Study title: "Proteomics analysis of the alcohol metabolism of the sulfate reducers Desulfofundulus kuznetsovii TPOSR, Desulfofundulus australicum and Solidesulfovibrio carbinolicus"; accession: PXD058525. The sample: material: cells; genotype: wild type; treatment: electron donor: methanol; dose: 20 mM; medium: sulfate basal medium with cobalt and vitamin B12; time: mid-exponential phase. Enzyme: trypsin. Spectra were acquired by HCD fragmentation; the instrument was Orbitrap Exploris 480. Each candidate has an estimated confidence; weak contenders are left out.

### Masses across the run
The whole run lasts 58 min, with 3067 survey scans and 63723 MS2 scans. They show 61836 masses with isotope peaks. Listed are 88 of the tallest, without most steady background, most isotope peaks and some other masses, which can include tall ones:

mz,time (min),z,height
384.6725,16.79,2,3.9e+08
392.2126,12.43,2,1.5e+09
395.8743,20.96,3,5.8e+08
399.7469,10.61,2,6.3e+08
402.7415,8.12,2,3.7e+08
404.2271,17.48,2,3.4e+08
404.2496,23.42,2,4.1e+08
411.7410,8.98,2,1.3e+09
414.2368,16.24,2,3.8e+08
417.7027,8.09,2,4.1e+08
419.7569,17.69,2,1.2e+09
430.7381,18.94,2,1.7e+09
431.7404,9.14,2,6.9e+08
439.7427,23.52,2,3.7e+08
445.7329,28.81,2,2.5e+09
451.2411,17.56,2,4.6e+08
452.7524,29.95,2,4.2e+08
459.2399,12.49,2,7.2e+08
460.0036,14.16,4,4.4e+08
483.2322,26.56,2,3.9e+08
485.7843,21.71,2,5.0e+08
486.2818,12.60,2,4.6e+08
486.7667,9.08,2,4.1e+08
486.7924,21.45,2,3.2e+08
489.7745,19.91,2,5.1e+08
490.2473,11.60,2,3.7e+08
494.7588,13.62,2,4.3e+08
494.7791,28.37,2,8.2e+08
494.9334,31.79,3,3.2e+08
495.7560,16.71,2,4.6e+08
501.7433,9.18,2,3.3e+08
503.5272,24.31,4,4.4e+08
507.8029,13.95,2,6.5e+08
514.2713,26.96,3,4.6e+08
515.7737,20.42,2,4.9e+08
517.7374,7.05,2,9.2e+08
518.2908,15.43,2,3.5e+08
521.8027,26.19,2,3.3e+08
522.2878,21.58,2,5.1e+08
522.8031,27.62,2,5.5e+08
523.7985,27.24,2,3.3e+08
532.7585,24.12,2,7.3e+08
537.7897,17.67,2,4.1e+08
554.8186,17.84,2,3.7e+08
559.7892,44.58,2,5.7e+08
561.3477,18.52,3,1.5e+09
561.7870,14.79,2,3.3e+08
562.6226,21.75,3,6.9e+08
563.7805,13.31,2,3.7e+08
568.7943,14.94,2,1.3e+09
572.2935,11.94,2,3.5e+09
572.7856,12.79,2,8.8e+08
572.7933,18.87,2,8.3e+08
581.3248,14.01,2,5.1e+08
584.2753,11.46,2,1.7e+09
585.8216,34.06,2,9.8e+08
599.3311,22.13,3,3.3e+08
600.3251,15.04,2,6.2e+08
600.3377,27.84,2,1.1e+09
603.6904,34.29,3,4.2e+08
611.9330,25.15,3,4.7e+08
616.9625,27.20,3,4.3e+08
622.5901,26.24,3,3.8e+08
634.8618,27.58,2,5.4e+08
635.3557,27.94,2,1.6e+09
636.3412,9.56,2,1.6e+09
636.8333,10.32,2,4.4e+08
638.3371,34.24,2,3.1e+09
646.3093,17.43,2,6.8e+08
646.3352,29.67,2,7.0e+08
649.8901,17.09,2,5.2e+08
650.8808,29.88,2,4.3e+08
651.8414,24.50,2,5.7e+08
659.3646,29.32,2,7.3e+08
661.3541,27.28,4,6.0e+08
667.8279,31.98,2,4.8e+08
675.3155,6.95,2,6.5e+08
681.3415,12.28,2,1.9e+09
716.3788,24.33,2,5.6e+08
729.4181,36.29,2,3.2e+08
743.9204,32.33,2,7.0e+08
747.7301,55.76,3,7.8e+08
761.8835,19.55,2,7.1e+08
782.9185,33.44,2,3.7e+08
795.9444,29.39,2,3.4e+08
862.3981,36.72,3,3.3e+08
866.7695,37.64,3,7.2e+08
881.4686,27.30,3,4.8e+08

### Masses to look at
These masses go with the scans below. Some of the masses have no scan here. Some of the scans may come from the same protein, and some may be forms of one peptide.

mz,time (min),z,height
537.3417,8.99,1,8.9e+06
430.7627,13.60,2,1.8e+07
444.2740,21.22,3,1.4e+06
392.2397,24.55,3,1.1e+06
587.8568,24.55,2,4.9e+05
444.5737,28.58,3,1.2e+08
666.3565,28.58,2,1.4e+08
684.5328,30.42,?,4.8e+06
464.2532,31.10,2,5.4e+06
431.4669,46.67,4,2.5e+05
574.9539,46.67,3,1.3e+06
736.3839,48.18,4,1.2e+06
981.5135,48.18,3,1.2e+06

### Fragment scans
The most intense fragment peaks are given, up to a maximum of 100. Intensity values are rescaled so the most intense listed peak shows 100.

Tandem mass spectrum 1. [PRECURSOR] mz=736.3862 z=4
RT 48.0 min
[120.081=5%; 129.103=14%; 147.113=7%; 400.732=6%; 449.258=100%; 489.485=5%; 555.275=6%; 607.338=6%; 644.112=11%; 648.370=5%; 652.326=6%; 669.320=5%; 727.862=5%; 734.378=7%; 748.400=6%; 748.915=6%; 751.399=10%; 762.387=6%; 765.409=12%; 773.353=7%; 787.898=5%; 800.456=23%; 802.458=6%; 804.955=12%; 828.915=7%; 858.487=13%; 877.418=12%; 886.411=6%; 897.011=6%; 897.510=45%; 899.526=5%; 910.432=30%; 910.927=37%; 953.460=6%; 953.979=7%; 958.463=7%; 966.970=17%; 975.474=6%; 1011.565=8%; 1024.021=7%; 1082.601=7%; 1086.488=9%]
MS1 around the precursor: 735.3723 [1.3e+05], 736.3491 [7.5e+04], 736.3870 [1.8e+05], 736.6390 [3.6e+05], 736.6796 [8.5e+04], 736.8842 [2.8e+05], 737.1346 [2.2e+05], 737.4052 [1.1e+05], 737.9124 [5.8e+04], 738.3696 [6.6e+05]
Peaks accounted for: [(147.113, "y1 +K"), (800.456, "y8"), (400.732, "y8++"), (897.510, "y9 +P"), (449.258, "y9++"), (734.378, "b6"), (910.432, "b14++"), (966.970, "b15++ +L"), (129.103, "y1-H2O"), (958.463, "b15-NH3++"), (120.081, "imm. F"), (910.927, "b14++ M+1")]
Ranked matches:
* FEKDTILYFREMMDLLPPAESGIVK: strong
Source protein: Rubrerythrin (C3Y92_00590, A0A4P6HGD8, Solidesulfovibrio carbinolicus)

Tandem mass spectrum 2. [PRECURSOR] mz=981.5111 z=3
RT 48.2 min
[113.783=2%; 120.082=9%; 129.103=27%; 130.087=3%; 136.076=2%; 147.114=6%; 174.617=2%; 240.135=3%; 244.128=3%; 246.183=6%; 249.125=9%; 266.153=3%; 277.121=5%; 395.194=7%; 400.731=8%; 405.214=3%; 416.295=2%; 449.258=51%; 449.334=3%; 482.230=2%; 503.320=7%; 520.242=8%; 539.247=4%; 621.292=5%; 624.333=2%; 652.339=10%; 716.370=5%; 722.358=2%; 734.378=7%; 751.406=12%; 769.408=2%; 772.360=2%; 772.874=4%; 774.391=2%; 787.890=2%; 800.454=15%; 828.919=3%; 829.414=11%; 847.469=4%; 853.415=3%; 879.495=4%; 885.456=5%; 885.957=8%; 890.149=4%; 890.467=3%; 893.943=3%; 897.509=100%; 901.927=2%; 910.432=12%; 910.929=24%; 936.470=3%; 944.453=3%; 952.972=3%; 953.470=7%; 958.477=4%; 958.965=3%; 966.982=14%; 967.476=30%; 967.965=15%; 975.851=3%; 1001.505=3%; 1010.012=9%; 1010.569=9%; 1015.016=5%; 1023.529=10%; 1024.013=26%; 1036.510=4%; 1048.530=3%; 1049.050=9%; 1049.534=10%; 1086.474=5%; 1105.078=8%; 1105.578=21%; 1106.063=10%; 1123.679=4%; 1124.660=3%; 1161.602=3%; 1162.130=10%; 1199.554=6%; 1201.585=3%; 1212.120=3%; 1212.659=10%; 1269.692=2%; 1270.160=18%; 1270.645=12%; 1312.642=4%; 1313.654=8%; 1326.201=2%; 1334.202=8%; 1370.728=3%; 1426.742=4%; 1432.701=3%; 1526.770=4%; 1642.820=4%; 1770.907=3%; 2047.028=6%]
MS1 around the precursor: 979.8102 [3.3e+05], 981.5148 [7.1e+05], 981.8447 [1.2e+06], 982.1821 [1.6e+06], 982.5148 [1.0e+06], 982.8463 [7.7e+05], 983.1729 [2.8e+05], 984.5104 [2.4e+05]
Same neutral mass as scan 1, at another charge and at about the same time. Recurring here: scan 1's b6, b14++, b15++, y1, y8, y8++, y9 and y9++.
Peaks accounted for: [(147.114, "y1 +K"), (246.183, "y2 +V"), (416.295, "y4 +GI"), (503.320, "y5 +S"), (800.454, "y8 +PAE"), (400.731, "y8++"), (897.509, "y9 +P"), (449.258, "y9++"), (1123.679, "y11 +LL"), (1048.530, "y18++"), (1105.078, "y19++ +L"), (1161.602, "y20++ +I"), (277.121, "b2 +FE"), (405.214, "b3 +K"), (520.242, "b4 +D"), (621.292, "b5 +T"), (734.378, "b6 +I"), (847.469, "b7 +L"), (910.432, "b14++"), (966.982, "b15++ +L"), (1023.529, "b16++ +L"), (129.103, "y1-H2O"), (130.087, "y1-NH3"), (879.495, "y9-H2O"), (958.477, "y17-NH3++"), (716.370, "b6-H2O"), (901.927, "b14-NH3++"), (1015.016, "b16-NH3++"), (249.125, "a2"), (975.851, "precursor-NH3+++"), (244.128, "int(KD)"), (266.153, "int(PPA)"), (395.194, "int(PPAE)"), (482.230, "int(PPAES)"), (539.247, "int(PPAESG)"), (120.082, "imm. F"), (136.076, "imm. Y"), (910.929, "b14++ M+1"), (967.476, "b15++ M+1"), (1105.578, "y19++ M+1")]
Ranked matches:
* FEKDTILYFREMMDLLPPAESGIVK: very strong
Source protein: Rubrerythrin (C3Y92_00590, A0A4P6HGD8, Solidesulfovibrio carbinolicus)

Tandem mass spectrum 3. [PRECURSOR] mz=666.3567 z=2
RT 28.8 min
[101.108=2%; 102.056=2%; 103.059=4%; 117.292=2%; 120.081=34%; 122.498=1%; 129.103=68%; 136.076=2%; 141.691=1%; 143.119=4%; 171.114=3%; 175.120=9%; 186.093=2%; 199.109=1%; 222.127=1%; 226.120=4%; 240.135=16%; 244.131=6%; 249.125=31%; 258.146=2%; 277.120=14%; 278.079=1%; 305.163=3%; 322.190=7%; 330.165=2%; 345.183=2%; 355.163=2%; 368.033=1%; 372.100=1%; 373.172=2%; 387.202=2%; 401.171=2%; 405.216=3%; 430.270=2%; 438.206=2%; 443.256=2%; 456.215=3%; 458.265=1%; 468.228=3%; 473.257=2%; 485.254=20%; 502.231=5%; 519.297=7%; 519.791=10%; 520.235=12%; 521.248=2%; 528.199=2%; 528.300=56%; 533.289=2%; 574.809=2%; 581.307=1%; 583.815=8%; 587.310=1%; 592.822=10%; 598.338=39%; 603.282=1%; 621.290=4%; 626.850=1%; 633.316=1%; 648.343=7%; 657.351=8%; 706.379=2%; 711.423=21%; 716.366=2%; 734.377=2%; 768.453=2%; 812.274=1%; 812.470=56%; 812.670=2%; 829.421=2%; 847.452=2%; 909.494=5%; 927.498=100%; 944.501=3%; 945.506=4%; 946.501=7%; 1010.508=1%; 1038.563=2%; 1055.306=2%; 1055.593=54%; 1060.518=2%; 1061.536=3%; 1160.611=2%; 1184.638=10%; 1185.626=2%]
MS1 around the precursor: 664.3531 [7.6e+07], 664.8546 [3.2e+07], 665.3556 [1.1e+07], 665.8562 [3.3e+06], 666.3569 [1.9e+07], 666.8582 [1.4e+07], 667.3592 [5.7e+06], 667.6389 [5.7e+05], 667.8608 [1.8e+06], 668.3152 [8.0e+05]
Against scan 2, the neutral mass is about 1610.81 Da lighter. Shared peaks include that scan's b2, b3, b5 and b6.
Peaks accounted for: [(175.120, "y1 +R"), (322.190, "y2 +F"), (485.254, "y3 +Y"), (598.338, "y4 +L"), (711.423, "y5 +I"), (812.470, "y6 +T"), (927.498, "y7 +D"), (1055.593, "y8 +K"), (528.300, "y8++"), (1184.638, "y9 +E"), (592.822, "y9++"), (277.120, "b2 +FE"), (405.216, "b3 +K"), (621.290, "b5 +DT"), (734.377, "b6 +I"), (305.163, "y2-NH3"), (468.228, "y3-NH3"), (581.307, "y4-NH3"), (909.494, "y7-H2O"), (1038.563, "y8-NH3"), (519.297, "y8-H2O++"), (519.791, "y8-NH3++"), (583.815, "y9-H2O++"), (387.202, "b3-H2O"), (502.231, "b4-H2O"), (603.282, "b5-H2O"), (716.366, "b6-H2O"), (249.125, "a2"), (706.379, "a6"), (657.351, "precursor-H2O++"), (240.135, "int(EK-H2O)"), (244.131, "int(KD)"), (258.146, "int(EK)"), (330.165, "int(DTI)"), (355.163, "int(EKD-H2O)"), (373.172, "int(EKD)"), (443.256, "int(DTIL)"), (458.265, "int(KDTI)"), (101.108, "imm. K"), (102.056, "imm. E"), (120.081, "imm. F"), (136.076, "imm. Y")]
Ranked matches:
* FEKDTILYFR: very strong
Source protein: Rubrerythrin (C3Y92_00590, A0A4P6HGD8, Solidesulfovibrio carbinolicus)

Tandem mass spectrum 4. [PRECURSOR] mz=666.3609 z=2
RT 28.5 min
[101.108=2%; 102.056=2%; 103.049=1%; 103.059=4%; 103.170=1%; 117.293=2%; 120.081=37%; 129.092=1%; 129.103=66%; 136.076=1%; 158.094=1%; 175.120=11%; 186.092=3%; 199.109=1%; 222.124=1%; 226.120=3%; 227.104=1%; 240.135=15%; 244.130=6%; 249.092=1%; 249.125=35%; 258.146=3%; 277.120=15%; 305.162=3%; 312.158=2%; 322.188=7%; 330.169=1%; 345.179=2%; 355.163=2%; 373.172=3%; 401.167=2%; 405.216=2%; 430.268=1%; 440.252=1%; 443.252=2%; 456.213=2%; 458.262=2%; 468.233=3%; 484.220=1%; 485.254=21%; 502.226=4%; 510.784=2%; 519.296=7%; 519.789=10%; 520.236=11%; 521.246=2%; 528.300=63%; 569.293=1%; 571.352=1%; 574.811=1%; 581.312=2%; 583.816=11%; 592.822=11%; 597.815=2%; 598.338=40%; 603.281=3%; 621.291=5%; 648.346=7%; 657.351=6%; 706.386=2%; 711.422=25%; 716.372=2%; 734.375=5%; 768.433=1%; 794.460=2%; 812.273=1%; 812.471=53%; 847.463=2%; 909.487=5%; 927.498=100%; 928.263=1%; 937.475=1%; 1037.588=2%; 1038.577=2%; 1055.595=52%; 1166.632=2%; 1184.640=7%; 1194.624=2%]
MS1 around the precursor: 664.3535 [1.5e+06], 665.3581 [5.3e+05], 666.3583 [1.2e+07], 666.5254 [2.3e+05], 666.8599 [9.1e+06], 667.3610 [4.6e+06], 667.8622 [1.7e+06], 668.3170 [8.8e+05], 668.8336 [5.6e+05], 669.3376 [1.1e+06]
Same precursor as scan 3 and at about the same time. Shared peaks include scan 3's y4, y5, y6, y7, y8, y8++, y9 and y9++.
Peaks accounted for: [(175.120, "y1 +R"), (322.188, "y2 +F"), (485.254, "y3 +Y"), (598.338, "y4 +L"), (711.422, "y5 +I"), (812.471, "y6 +T"), (927.498, "y7 +D"), (1055.595, "y8 +K"), (528.300, "y8++"), (1184.640, "y9 +E"), (592.822, "y9++"), (277.120, "b2 +FE"), (405.216, "b3 +K"), (621.291, "b5 +DT"), (734.375, "b6 +I"), (847.463, "b7 +L"), (158.094, "y1-NH3"), (305.162, "y2-NH3"), (581.312, "y4-NH3"), (794.460, "y6-H2O"), (909.487, "y7-H2O"), (1037.588, "y8-H2O"), (1038.577, "y8-NH3"), (519.296, "y8-H2O++"), (519.789, "y8-NH3++"), (1166.632, "y9-H2O"), (583.816, "y9-H2O++"), (603.281, "b5-H2O"), (716.372, "b6-H2O"), (249.125, "a2"), (657.351, "precursor-H2O++"), (240.135, "int(EK-H2O)"), (244.130, "int(KD)"), (258.146, "int(EK)"), (312.158, "int(DTI-H2O)"), (330.169, "int(DTI)"), (345.179, "int(KDT)"), (355.163, "int(EKD-H2O)"), (373.172, "int(EKD)"), (443.252, "int(DTIL)"), (458.262, "int(KDTI)"), (101.108, "imm. K"), (102.056, "imm. E"), (120.081, "imm. F"), (136.076, "imm. Y")]
Ranked matches:
* FEKDTILYFR: very strong
Source protein: Rubrerythrin (C3Y92_00590, A0A4P6HGD8, Solidesulfovibrio carbinolicus)

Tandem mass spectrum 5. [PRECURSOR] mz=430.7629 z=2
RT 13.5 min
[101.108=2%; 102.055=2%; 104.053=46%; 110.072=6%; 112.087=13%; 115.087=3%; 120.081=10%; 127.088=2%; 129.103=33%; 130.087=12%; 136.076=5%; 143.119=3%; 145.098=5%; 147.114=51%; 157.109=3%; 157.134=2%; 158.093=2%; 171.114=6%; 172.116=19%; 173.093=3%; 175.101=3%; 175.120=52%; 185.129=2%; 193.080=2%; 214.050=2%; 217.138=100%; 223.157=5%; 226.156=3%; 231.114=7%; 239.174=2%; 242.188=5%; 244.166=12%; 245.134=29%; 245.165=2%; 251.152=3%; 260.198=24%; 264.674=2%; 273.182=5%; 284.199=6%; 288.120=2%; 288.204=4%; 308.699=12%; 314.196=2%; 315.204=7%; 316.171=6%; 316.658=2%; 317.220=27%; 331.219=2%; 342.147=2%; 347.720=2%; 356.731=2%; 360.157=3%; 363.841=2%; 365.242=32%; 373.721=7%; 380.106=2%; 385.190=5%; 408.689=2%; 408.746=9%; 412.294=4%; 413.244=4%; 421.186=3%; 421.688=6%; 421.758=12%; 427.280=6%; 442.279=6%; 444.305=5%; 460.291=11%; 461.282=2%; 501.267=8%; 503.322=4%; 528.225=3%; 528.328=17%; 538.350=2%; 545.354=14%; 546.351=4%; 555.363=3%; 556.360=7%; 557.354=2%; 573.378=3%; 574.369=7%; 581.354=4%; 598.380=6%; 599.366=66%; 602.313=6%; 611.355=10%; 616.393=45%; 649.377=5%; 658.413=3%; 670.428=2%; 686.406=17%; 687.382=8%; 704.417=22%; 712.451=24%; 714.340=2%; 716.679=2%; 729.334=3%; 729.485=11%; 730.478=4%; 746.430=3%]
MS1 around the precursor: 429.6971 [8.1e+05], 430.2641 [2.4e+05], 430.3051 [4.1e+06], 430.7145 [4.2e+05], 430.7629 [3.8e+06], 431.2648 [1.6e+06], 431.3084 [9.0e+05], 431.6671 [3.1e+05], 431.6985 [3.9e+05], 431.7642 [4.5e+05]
Peaks accounted for: [(175.120, "y1 +R"), (331.219, "y2 +R"), (444.305, "y3 +L"), (545.354, "y4 +T"), (273.182, "y4++"), (616.393, "y5 +A"), (308.699, "y5++"), (365.242, "y6++ +L"), (245.134, "b2 +ML"), (316.171, "b3 +A"), (686.406, "b6 +TLR"), (157.109, "y1-H2O"), (158.093, "y1-NH3"), (314.196, "y2-NH3"), (427.280, "y3-NH3"), (528.328, "y4-NH3"), (598.380, "y5-H2O"), (599.366, "y5-NH3"), (712.451, "y6-NH3"), (356.731, "y6-NH3++"), (217.138, "a2"), (658.413, "a6"), (421.758, "precursor-H2O++"), (145.098, "int(AT-CO)"), (157.134, "int(LA-CO)"), (173.093, "int(AT)"), (185.129, "int(LA)"), (442.279, "int(ATLR)"), (104.053, "imm. M"), (112.087, "imm. R-NH3")]
Ranked matches:
* MLATLRR: strong
Source protein: Rubrerythrin (C3Y92_00590, A0A4P6HGD8, Solidesulfovibrio carbinolicus)

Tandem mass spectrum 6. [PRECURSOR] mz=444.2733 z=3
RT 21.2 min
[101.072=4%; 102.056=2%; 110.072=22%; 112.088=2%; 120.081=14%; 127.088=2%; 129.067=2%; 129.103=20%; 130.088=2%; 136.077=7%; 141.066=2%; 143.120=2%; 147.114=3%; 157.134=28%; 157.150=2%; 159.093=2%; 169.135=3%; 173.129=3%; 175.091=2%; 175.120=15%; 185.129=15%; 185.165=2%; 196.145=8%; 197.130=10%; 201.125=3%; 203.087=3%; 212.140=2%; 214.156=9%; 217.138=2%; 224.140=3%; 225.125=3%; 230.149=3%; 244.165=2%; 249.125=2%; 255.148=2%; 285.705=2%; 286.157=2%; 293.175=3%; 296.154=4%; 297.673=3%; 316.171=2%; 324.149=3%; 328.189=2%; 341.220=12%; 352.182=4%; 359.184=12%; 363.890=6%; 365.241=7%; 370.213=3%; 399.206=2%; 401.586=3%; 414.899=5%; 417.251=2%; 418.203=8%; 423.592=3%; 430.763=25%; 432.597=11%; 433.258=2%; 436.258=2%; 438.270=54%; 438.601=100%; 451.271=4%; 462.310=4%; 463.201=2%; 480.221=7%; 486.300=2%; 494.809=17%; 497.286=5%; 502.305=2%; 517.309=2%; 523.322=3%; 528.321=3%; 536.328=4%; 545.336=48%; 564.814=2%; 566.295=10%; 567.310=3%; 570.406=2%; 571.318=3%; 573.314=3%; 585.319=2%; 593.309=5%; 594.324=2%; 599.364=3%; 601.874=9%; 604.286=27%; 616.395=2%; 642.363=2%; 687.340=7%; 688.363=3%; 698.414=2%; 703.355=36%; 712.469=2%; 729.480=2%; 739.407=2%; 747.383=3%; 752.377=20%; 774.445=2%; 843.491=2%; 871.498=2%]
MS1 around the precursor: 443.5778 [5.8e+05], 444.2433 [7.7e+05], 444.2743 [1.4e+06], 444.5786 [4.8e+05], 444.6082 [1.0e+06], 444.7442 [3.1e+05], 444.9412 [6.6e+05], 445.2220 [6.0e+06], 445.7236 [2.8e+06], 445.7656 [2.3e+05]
Relative to scan 5, this peptide measures about 470.29 Da heavier. Shared peaks include that scan's y1, y5 and y6++.
Peaks accounted for: [(175.120, "y1 +R"), (616.395, "y5"), (729.480, "y6 +L"), (365.241, "y6++"), (430.763, "y7++ +M"), (494.809, "y8++ +K"), (545.336, "y9++ +T"), (363.890, "y9+++"), (601.874, "y10++ +L"), (401.586, "y10+++"), (528.321, "y4-NH3"), (599.364, "y5-NH3"), (843.491, "y7-NH3"), (486.300, "y8-NH3++"), (536.328, "y9-H2O++"), (224.140, "b2-H2O"), (225.125, "b2-NH3"), (585.319, "b5-NH3"), (101.072, "a1"), (214.156, "a2"), (438.270, "precursor-H2O+++"), (438.601, "precursor-NH3+++"), (157.134, "int(LA-CO)"), (185.129, "int(LA)"), (212.140, "int(TK-H2O)"), (230.149, "int(TK)"), (316.171, "int(MLA)"), (112.088, "imm. R-NH3")]
Ranked matches:
* QLTKMLATLRR: very strong
Source protein: Rubrerythrin (C3Y92_00590, A0A4P6HGD8, Solidesulfovibrio carbinolicus)
Likely interfering peptide: LNHDIPGPFPPK (3+), giving y1 147.114, y2 244.165, y3 341.220, b4 480.221, b5 593.309, y6 642.363, b7 747.383

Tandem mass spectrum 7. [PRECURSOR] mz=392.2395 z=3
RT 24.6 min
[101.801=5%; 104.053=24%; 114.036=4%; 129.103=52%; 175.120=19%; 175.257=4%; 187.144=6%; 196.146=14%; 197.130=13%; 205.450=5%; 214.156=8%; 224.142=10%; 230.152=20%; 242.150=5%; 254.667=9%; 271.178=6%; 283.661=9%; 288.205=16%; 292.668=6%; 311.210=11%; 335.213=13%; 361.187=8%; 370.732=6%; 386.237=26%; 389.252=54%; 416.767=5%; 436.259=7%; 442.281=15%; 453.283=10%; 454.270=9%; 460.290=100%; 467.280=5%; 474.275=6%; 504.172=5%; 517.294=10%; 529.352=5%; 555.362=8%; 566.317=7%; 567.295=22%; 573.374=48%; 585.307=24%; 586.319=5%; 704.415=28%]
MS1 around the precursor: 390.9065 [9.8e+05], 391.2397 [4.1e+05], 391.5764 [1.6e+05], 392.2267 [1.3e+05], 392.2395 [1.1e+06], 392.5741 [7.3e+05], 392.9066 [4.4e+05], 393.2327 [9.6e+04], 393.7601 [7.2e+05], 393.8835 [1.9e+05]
Compared with scan 6, this peptide measures about 156.10 Da lighter. Shared peaks include scan 6's y1. Moved by the same mass, divided by the ion's charge: that scan's y5 to 460.290 (y4 here), y6 to 573.374 (y5 here), y9++ to 467.280 (y8++ here).
Peaks accounted for: [(175.120, "y1 +R"), (288.205, "y2 +L"), (389.252, "y3 +T"), (460.290, "y4 +A"), (573.374, "y5 +L"), (704.415, "y6 +M"), (467.280, "y8++ +TK"), (242.150, "b2 +QL"), (271.178, "y2-NH3"), (442.281, "y4-H2O"), (555.362, "y5-H2O"), (224.142, "b2-H2O"), (453.283, "b4-H2O"), (454.270, "b4-NH3"), (585.307, "b5-NH3"), (292.668, "b5-H2O++"), (214.156, "a2"), (386.237, "precursor-H2O+++"), (230.152, "int(TK)"), (474.275, "int(LTKM)"), (104.053, "imm. M")]
Ranked matches:
* QLTKMLATLR: very strong
Source protein: Rubrerythrin (C3Y92_00590, A0A4P6HGD8, Solidesulfovibrio carbinolicus)

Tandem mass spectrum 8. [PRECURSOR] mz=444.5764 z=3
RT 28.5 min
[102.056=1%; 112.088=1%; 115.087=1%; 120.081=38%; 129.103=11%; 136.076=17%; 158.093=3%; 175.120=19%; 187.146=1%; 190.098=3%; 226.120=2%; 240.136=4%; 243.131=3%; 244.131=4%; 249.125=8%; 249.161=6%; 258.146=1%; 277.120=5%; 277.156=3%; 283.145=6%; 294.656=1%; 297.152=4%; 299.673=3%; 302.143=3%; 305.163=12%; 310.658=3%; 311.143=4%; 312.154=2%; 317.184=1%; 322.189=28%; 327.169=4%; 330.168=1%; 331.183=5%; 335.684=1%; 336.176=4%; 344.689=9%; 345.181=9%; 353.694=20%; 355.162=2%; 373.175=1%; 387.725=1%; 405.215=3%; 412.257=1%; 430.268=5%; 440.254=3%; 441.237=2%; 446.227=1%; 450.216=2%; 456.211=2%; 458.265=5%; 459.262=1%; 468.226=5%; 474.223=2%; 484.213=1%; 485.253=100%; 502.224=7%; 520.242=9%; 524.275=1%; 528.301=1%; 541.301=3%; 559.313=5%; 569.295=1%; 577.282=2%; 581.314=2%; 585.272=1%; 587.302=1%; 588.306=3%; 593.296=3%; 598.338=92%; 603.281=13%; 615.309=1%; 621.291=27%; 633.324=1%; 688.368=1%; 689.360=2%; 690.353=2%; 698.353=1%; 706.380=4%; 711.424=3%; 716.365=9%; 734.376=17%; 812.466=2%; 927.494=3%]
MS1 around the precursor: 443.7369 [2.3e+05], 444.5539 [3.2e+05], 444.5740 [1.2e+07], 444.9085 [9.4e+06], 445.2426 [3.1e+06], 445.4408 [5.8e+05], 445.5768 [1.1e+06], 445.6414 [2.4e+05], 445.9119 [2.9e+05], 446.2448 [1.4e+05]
Same neutral mass as scan 4, in a different charge state and at about the same time. The peaks in common include that scan's y1, y2, y3, y4, y5, y6, y7 and y8++.
Peaks accounted for: [(175.120, "y1 +R"), (322.189, "y2 +F"), (485.253, "y3 +Y"), (243.131, "y3++"), (598.338, "y4 +L"), (299.673, "y4++"), (711.424, "y5 +I"), (812.466, "y6 +T"), (927.494, "y7 +D"), (528.301, "y8++ +K"), (277.120, "b2 +FE"), (405.215, "b3 +K"), (520.242, "b4 +D"), (621.291, "b5 +T"), (734.376, "b6 +I"), (158.093, "y1-NH3"), (305.163, "y2-NH3"), (468.226, "y3-NH3"), (581.314, "y4-NH3"), (603.281, "b5-H2O"), (302.143, "b5-H2O++"), (716.365, "b6-H2O"), (249.125, "a2"), (593.296, "a5"), (706.380, "a6"), (240.136, "int(EK-H2O)"), (244.131, "int(KD)"), (249.161, "int(LY-CO)"), (258.146, "int(EK)"), (277.156, "int(LY)"), (283.145, "int(YF-CO)"), (311.143, "int(YF)"), (312.154, "int(DTI-H2O)"), (327.169, "int(KDT-H2O)"), (330.168, "int(DTI)"), (345.181, "int(KDT)"), (355.162, "int(EKD-H2O)"), (373.175, "int(EKD)"), (458.265, "int(KDTI)"), (474.223, "int(EKDT)"), (102.056, "imm. E"), (112.088, "imm. R-NH3"), (120.081, "imm. F"), (136.076, "imm. Y")]
Ranked matches:
* FEKDTILYFR: very strong
Source protein: Rubrerythrin (C3Y92_00590, A0A4P6HGD8, Solidesulfovibrio carbinolicus)

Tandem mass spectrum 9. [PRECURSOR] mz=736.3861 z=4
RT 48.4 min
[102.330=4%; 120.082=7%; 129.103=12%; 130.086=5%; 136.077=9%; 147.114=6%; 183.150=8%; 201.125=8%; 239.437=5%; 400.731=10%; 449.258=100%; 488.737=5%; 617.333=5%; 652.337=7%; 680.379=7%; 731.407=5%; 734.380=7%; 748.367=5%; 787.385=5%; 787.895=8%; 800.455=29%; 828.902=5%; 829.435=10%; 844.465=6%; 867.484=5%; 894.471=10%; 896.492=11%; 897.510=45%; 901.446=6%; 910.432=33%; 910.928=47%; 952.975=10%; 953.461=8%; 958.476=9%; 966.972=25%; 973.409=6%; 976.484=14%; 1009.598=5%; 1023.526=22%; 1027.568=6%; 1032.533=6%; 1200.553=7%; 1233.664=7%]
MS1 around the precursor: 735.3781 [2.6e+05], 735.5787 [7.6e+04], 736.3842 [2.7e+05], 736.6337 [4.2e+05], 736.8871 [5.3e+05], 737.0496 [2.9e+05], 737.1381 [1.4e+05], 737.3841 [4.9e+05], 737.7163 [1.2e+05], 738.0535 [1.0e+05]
Same precursor as scan 1 and at about the same time. Recurring here: scan 1's b6, b14++, b15++, y1, y8, y8++, y9 and y9++.
Peaks accounted for: [(147.114, "y1 +K"), (800.455, "y8"), (400.731, "y8++"), (897.510, "y9 +P"), (449.258, "y9++"), (734.380, "b6"), (787.385, "b12++"), (910.432, "b14++ +MD"), (966.972, "b15++ +L"), (1023.526, "b16++ +L"), (129.103, "y1-H2O"), (130.086, "y1-NH3"), (120.082, "imm. F"), (136.077, "imm. Y"), (910.928, "b14++ M+1")]
Ranked matches:
* FEKDTILYFREMMDLLPPAESGIVK: strong
Source protein: Rubrerythrin (C3Y92_00590, A0A4P6HGD8, Solidesulfovibrio carbinolicus)

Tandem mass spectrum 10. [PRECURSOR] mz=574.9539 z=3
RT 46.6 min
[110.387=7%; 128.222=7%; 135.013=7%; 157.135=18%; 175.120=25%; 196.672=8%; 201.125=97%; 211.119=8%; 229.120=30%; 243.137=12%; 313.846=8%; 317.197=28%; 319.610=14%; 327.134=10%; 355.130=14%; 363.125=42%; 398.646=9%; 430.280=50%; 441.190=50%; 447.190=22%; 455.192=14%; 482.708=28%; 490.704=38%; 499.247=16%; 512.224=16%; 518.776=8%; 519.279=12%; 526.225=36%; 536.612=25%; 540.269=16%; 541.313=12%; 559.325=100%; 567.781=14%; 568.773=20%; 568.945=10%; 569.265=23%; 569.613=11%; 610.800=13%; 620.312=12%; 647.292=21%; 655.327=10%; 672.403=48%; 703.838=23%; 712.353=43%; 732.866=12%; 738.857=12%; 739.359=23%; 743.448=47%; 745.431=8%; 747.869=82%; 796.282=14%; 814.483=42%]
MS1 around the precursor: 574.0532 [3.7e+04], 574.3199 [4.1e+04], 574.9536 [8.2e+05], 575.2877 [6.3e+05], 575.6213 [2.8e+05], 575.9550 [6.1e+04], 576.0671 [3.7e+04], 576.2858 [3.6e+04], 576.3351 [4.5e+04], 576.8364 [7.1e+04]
Peaks accounted for: [(175.120, "y1 +R"), (317.197, "y3 +AA"), (430.280, "y4 +L"), (559.325, "y5 +E"), (672.403, "y6 +I"), (743.448, "y7 +A"), (814.483, "y8 +A"), (655.327, "y13++"), (712.353, "y14++ +N"), (747.869, "y15++ +A"), (536.612, "y16+++ +L"), (229.120, "b2 +DL"), (796.282, "b8"), (541.313, "y5-H2O"), (567.781, "y11-NH3++"), (610.800, "y12-H2O++"), (703.838, "y14-NH3++"), (738.857, "y15-H2O++"), (739.359, "y15-NH3++"), (201.125, "a2"), (568.945, "precursor-H2O+++"), (243.137, "int(IE)")]
Ranked matches:
* DLANASDAIAAIELAAR with a calcium ion in place of two protons (+37.947 Da); the site is not settled: strong
Source protein: Rubrerythrin (C3Y92_00590, A0A4P6HGD8, Solidesulfovibrio carbinolicus)

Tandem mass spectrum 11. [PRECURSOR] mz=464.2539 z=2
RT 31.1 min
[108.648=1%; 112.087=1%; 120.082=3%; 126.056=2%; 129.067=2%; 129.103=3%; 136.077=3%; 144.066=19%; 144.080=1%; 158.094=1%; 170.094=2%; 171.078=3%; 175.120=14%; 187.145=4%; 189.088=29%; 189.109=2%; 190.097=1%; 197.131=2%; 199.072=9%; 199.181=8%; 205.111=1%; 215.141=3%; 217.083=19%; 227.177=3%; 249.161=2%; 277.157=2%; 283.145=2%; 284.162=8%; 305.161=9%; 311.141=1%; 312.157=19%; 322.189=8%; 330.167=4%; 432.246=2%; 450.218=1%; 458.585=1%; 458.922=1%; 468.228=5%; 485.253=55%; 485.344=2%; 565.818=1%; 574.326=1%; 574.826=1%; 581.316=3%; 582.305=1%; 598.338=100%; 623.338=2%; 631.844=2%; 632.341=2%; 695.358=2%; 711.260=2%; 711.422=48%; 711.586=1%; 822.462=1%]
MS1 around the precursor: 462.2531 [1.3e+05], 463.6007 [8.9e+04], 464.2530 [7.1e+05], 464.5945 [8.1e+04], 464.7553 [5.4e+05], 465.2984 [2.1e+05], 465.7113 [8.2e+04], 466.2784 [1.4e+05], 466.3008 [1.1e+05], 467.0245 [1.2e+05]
Compared with scan 3, this peptide measures about 404.21 Da lighter. Shared peaks include that scan's y1, y2, y3, y4 and y5. Shifted by that mass: scan 3's b5 to 217.083 (b2 here), b6 to 330.167 (b3 here).
Peaks accounted for: [(175.120, "y1 +R"), (322.189, "y2 +F"), (485.253, "y3 +Y"), (598.338, "y4 +L"), (711.422, "y5 +I"), (217.083, "b2 +DT"), (330.167, "b3 +I"), (158.094, "y1-NH3"), (305.161, "y2-NH3"), (468.228, "y3-NH3"), (581.316, "y4-NH3"), (199.072, "b2-H2O"), (312.157, "b3-H2O"), (189.088, "a2"), (187.145, "int(TI-CO)"), (197.131, "int(TI-H2O)"), (199.181, "int(IL-CO)"), (215.141, "int(TI)"), (227.177, "int(IL)"), (249.161, "int(LY-CO)"), (277.157, "int(LY)"), (283.145, "int(YF-CO)"), (311.141, "int(YF)"), (112.087, "imm. R-NH3"), (120.082, "imm. F"), (136.077, "imm. Y")]
Ranked matches:
* DTILYFR: very strong
Source protein: Rubrerythrin (C3Y92_00590, A0A4P6HGD8, Solidesulfovibrio carbinolicus)

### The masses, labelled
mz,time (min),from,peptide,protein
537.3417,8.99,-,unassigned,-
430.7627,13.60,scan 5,MLATLRR,Rubrerythrin (A0A4P6HGD8)
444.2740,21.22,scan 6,QLTKMLATLRR,Rubrerythrin (A0A4P6HGD8)
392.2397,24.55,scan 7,QLTKMLATLR,Rubrerythrin (A0A4P6HGD8)
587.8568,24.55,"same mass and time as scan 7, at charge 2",QLTKMLATLR,Rubrerythrin (A0A4P6HGD8)
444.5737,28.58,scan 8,FEKDTILYFR,Rubrerythrin (A0A4P6HGD8)
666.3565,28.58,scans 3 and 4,FEKDTILYFR,Rubrerythrin (A0A4P6HGD8)
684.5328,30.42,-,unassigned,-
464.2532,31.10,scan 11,DTILYFR,Rubrerythrin (A0A4P6HGD8)
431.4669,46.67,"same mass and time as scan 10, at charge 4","DLANASDAIAAIELAAR, carrying a calcium ion in place of two protons (+37.947 Da) at an undetermined site",Rubrerythrin (A0A4P6HGD8)
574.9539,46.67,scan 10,"DLANASDAIAAIELAAR and a calcium ion in place of two protons (+37.947 Da), position not fixed by the fragments",Rubrerythrin (A0A4P6HGD8)
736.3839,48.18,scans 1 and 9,FEKDTILYFREMMDLLPPAESGIVK,Rubrerythrin (A0A4P6HGD8)
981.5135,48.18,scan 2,FEKDTILYFREMMDLLPPAESGIVK,Rubrerythrin (A0A4P6HGD8)

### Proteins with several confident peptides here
- Scans 1, 2, 3, 4, 5, 6, 7, 8, 9, 10 and 11: 7 peptides of Rubrerythrin (C3Y92_00590, A0A4P6HGD8, Solidesulfovibrio carbinolicus). These scans cover residues 98-139 and 151-161 of its 163 residues.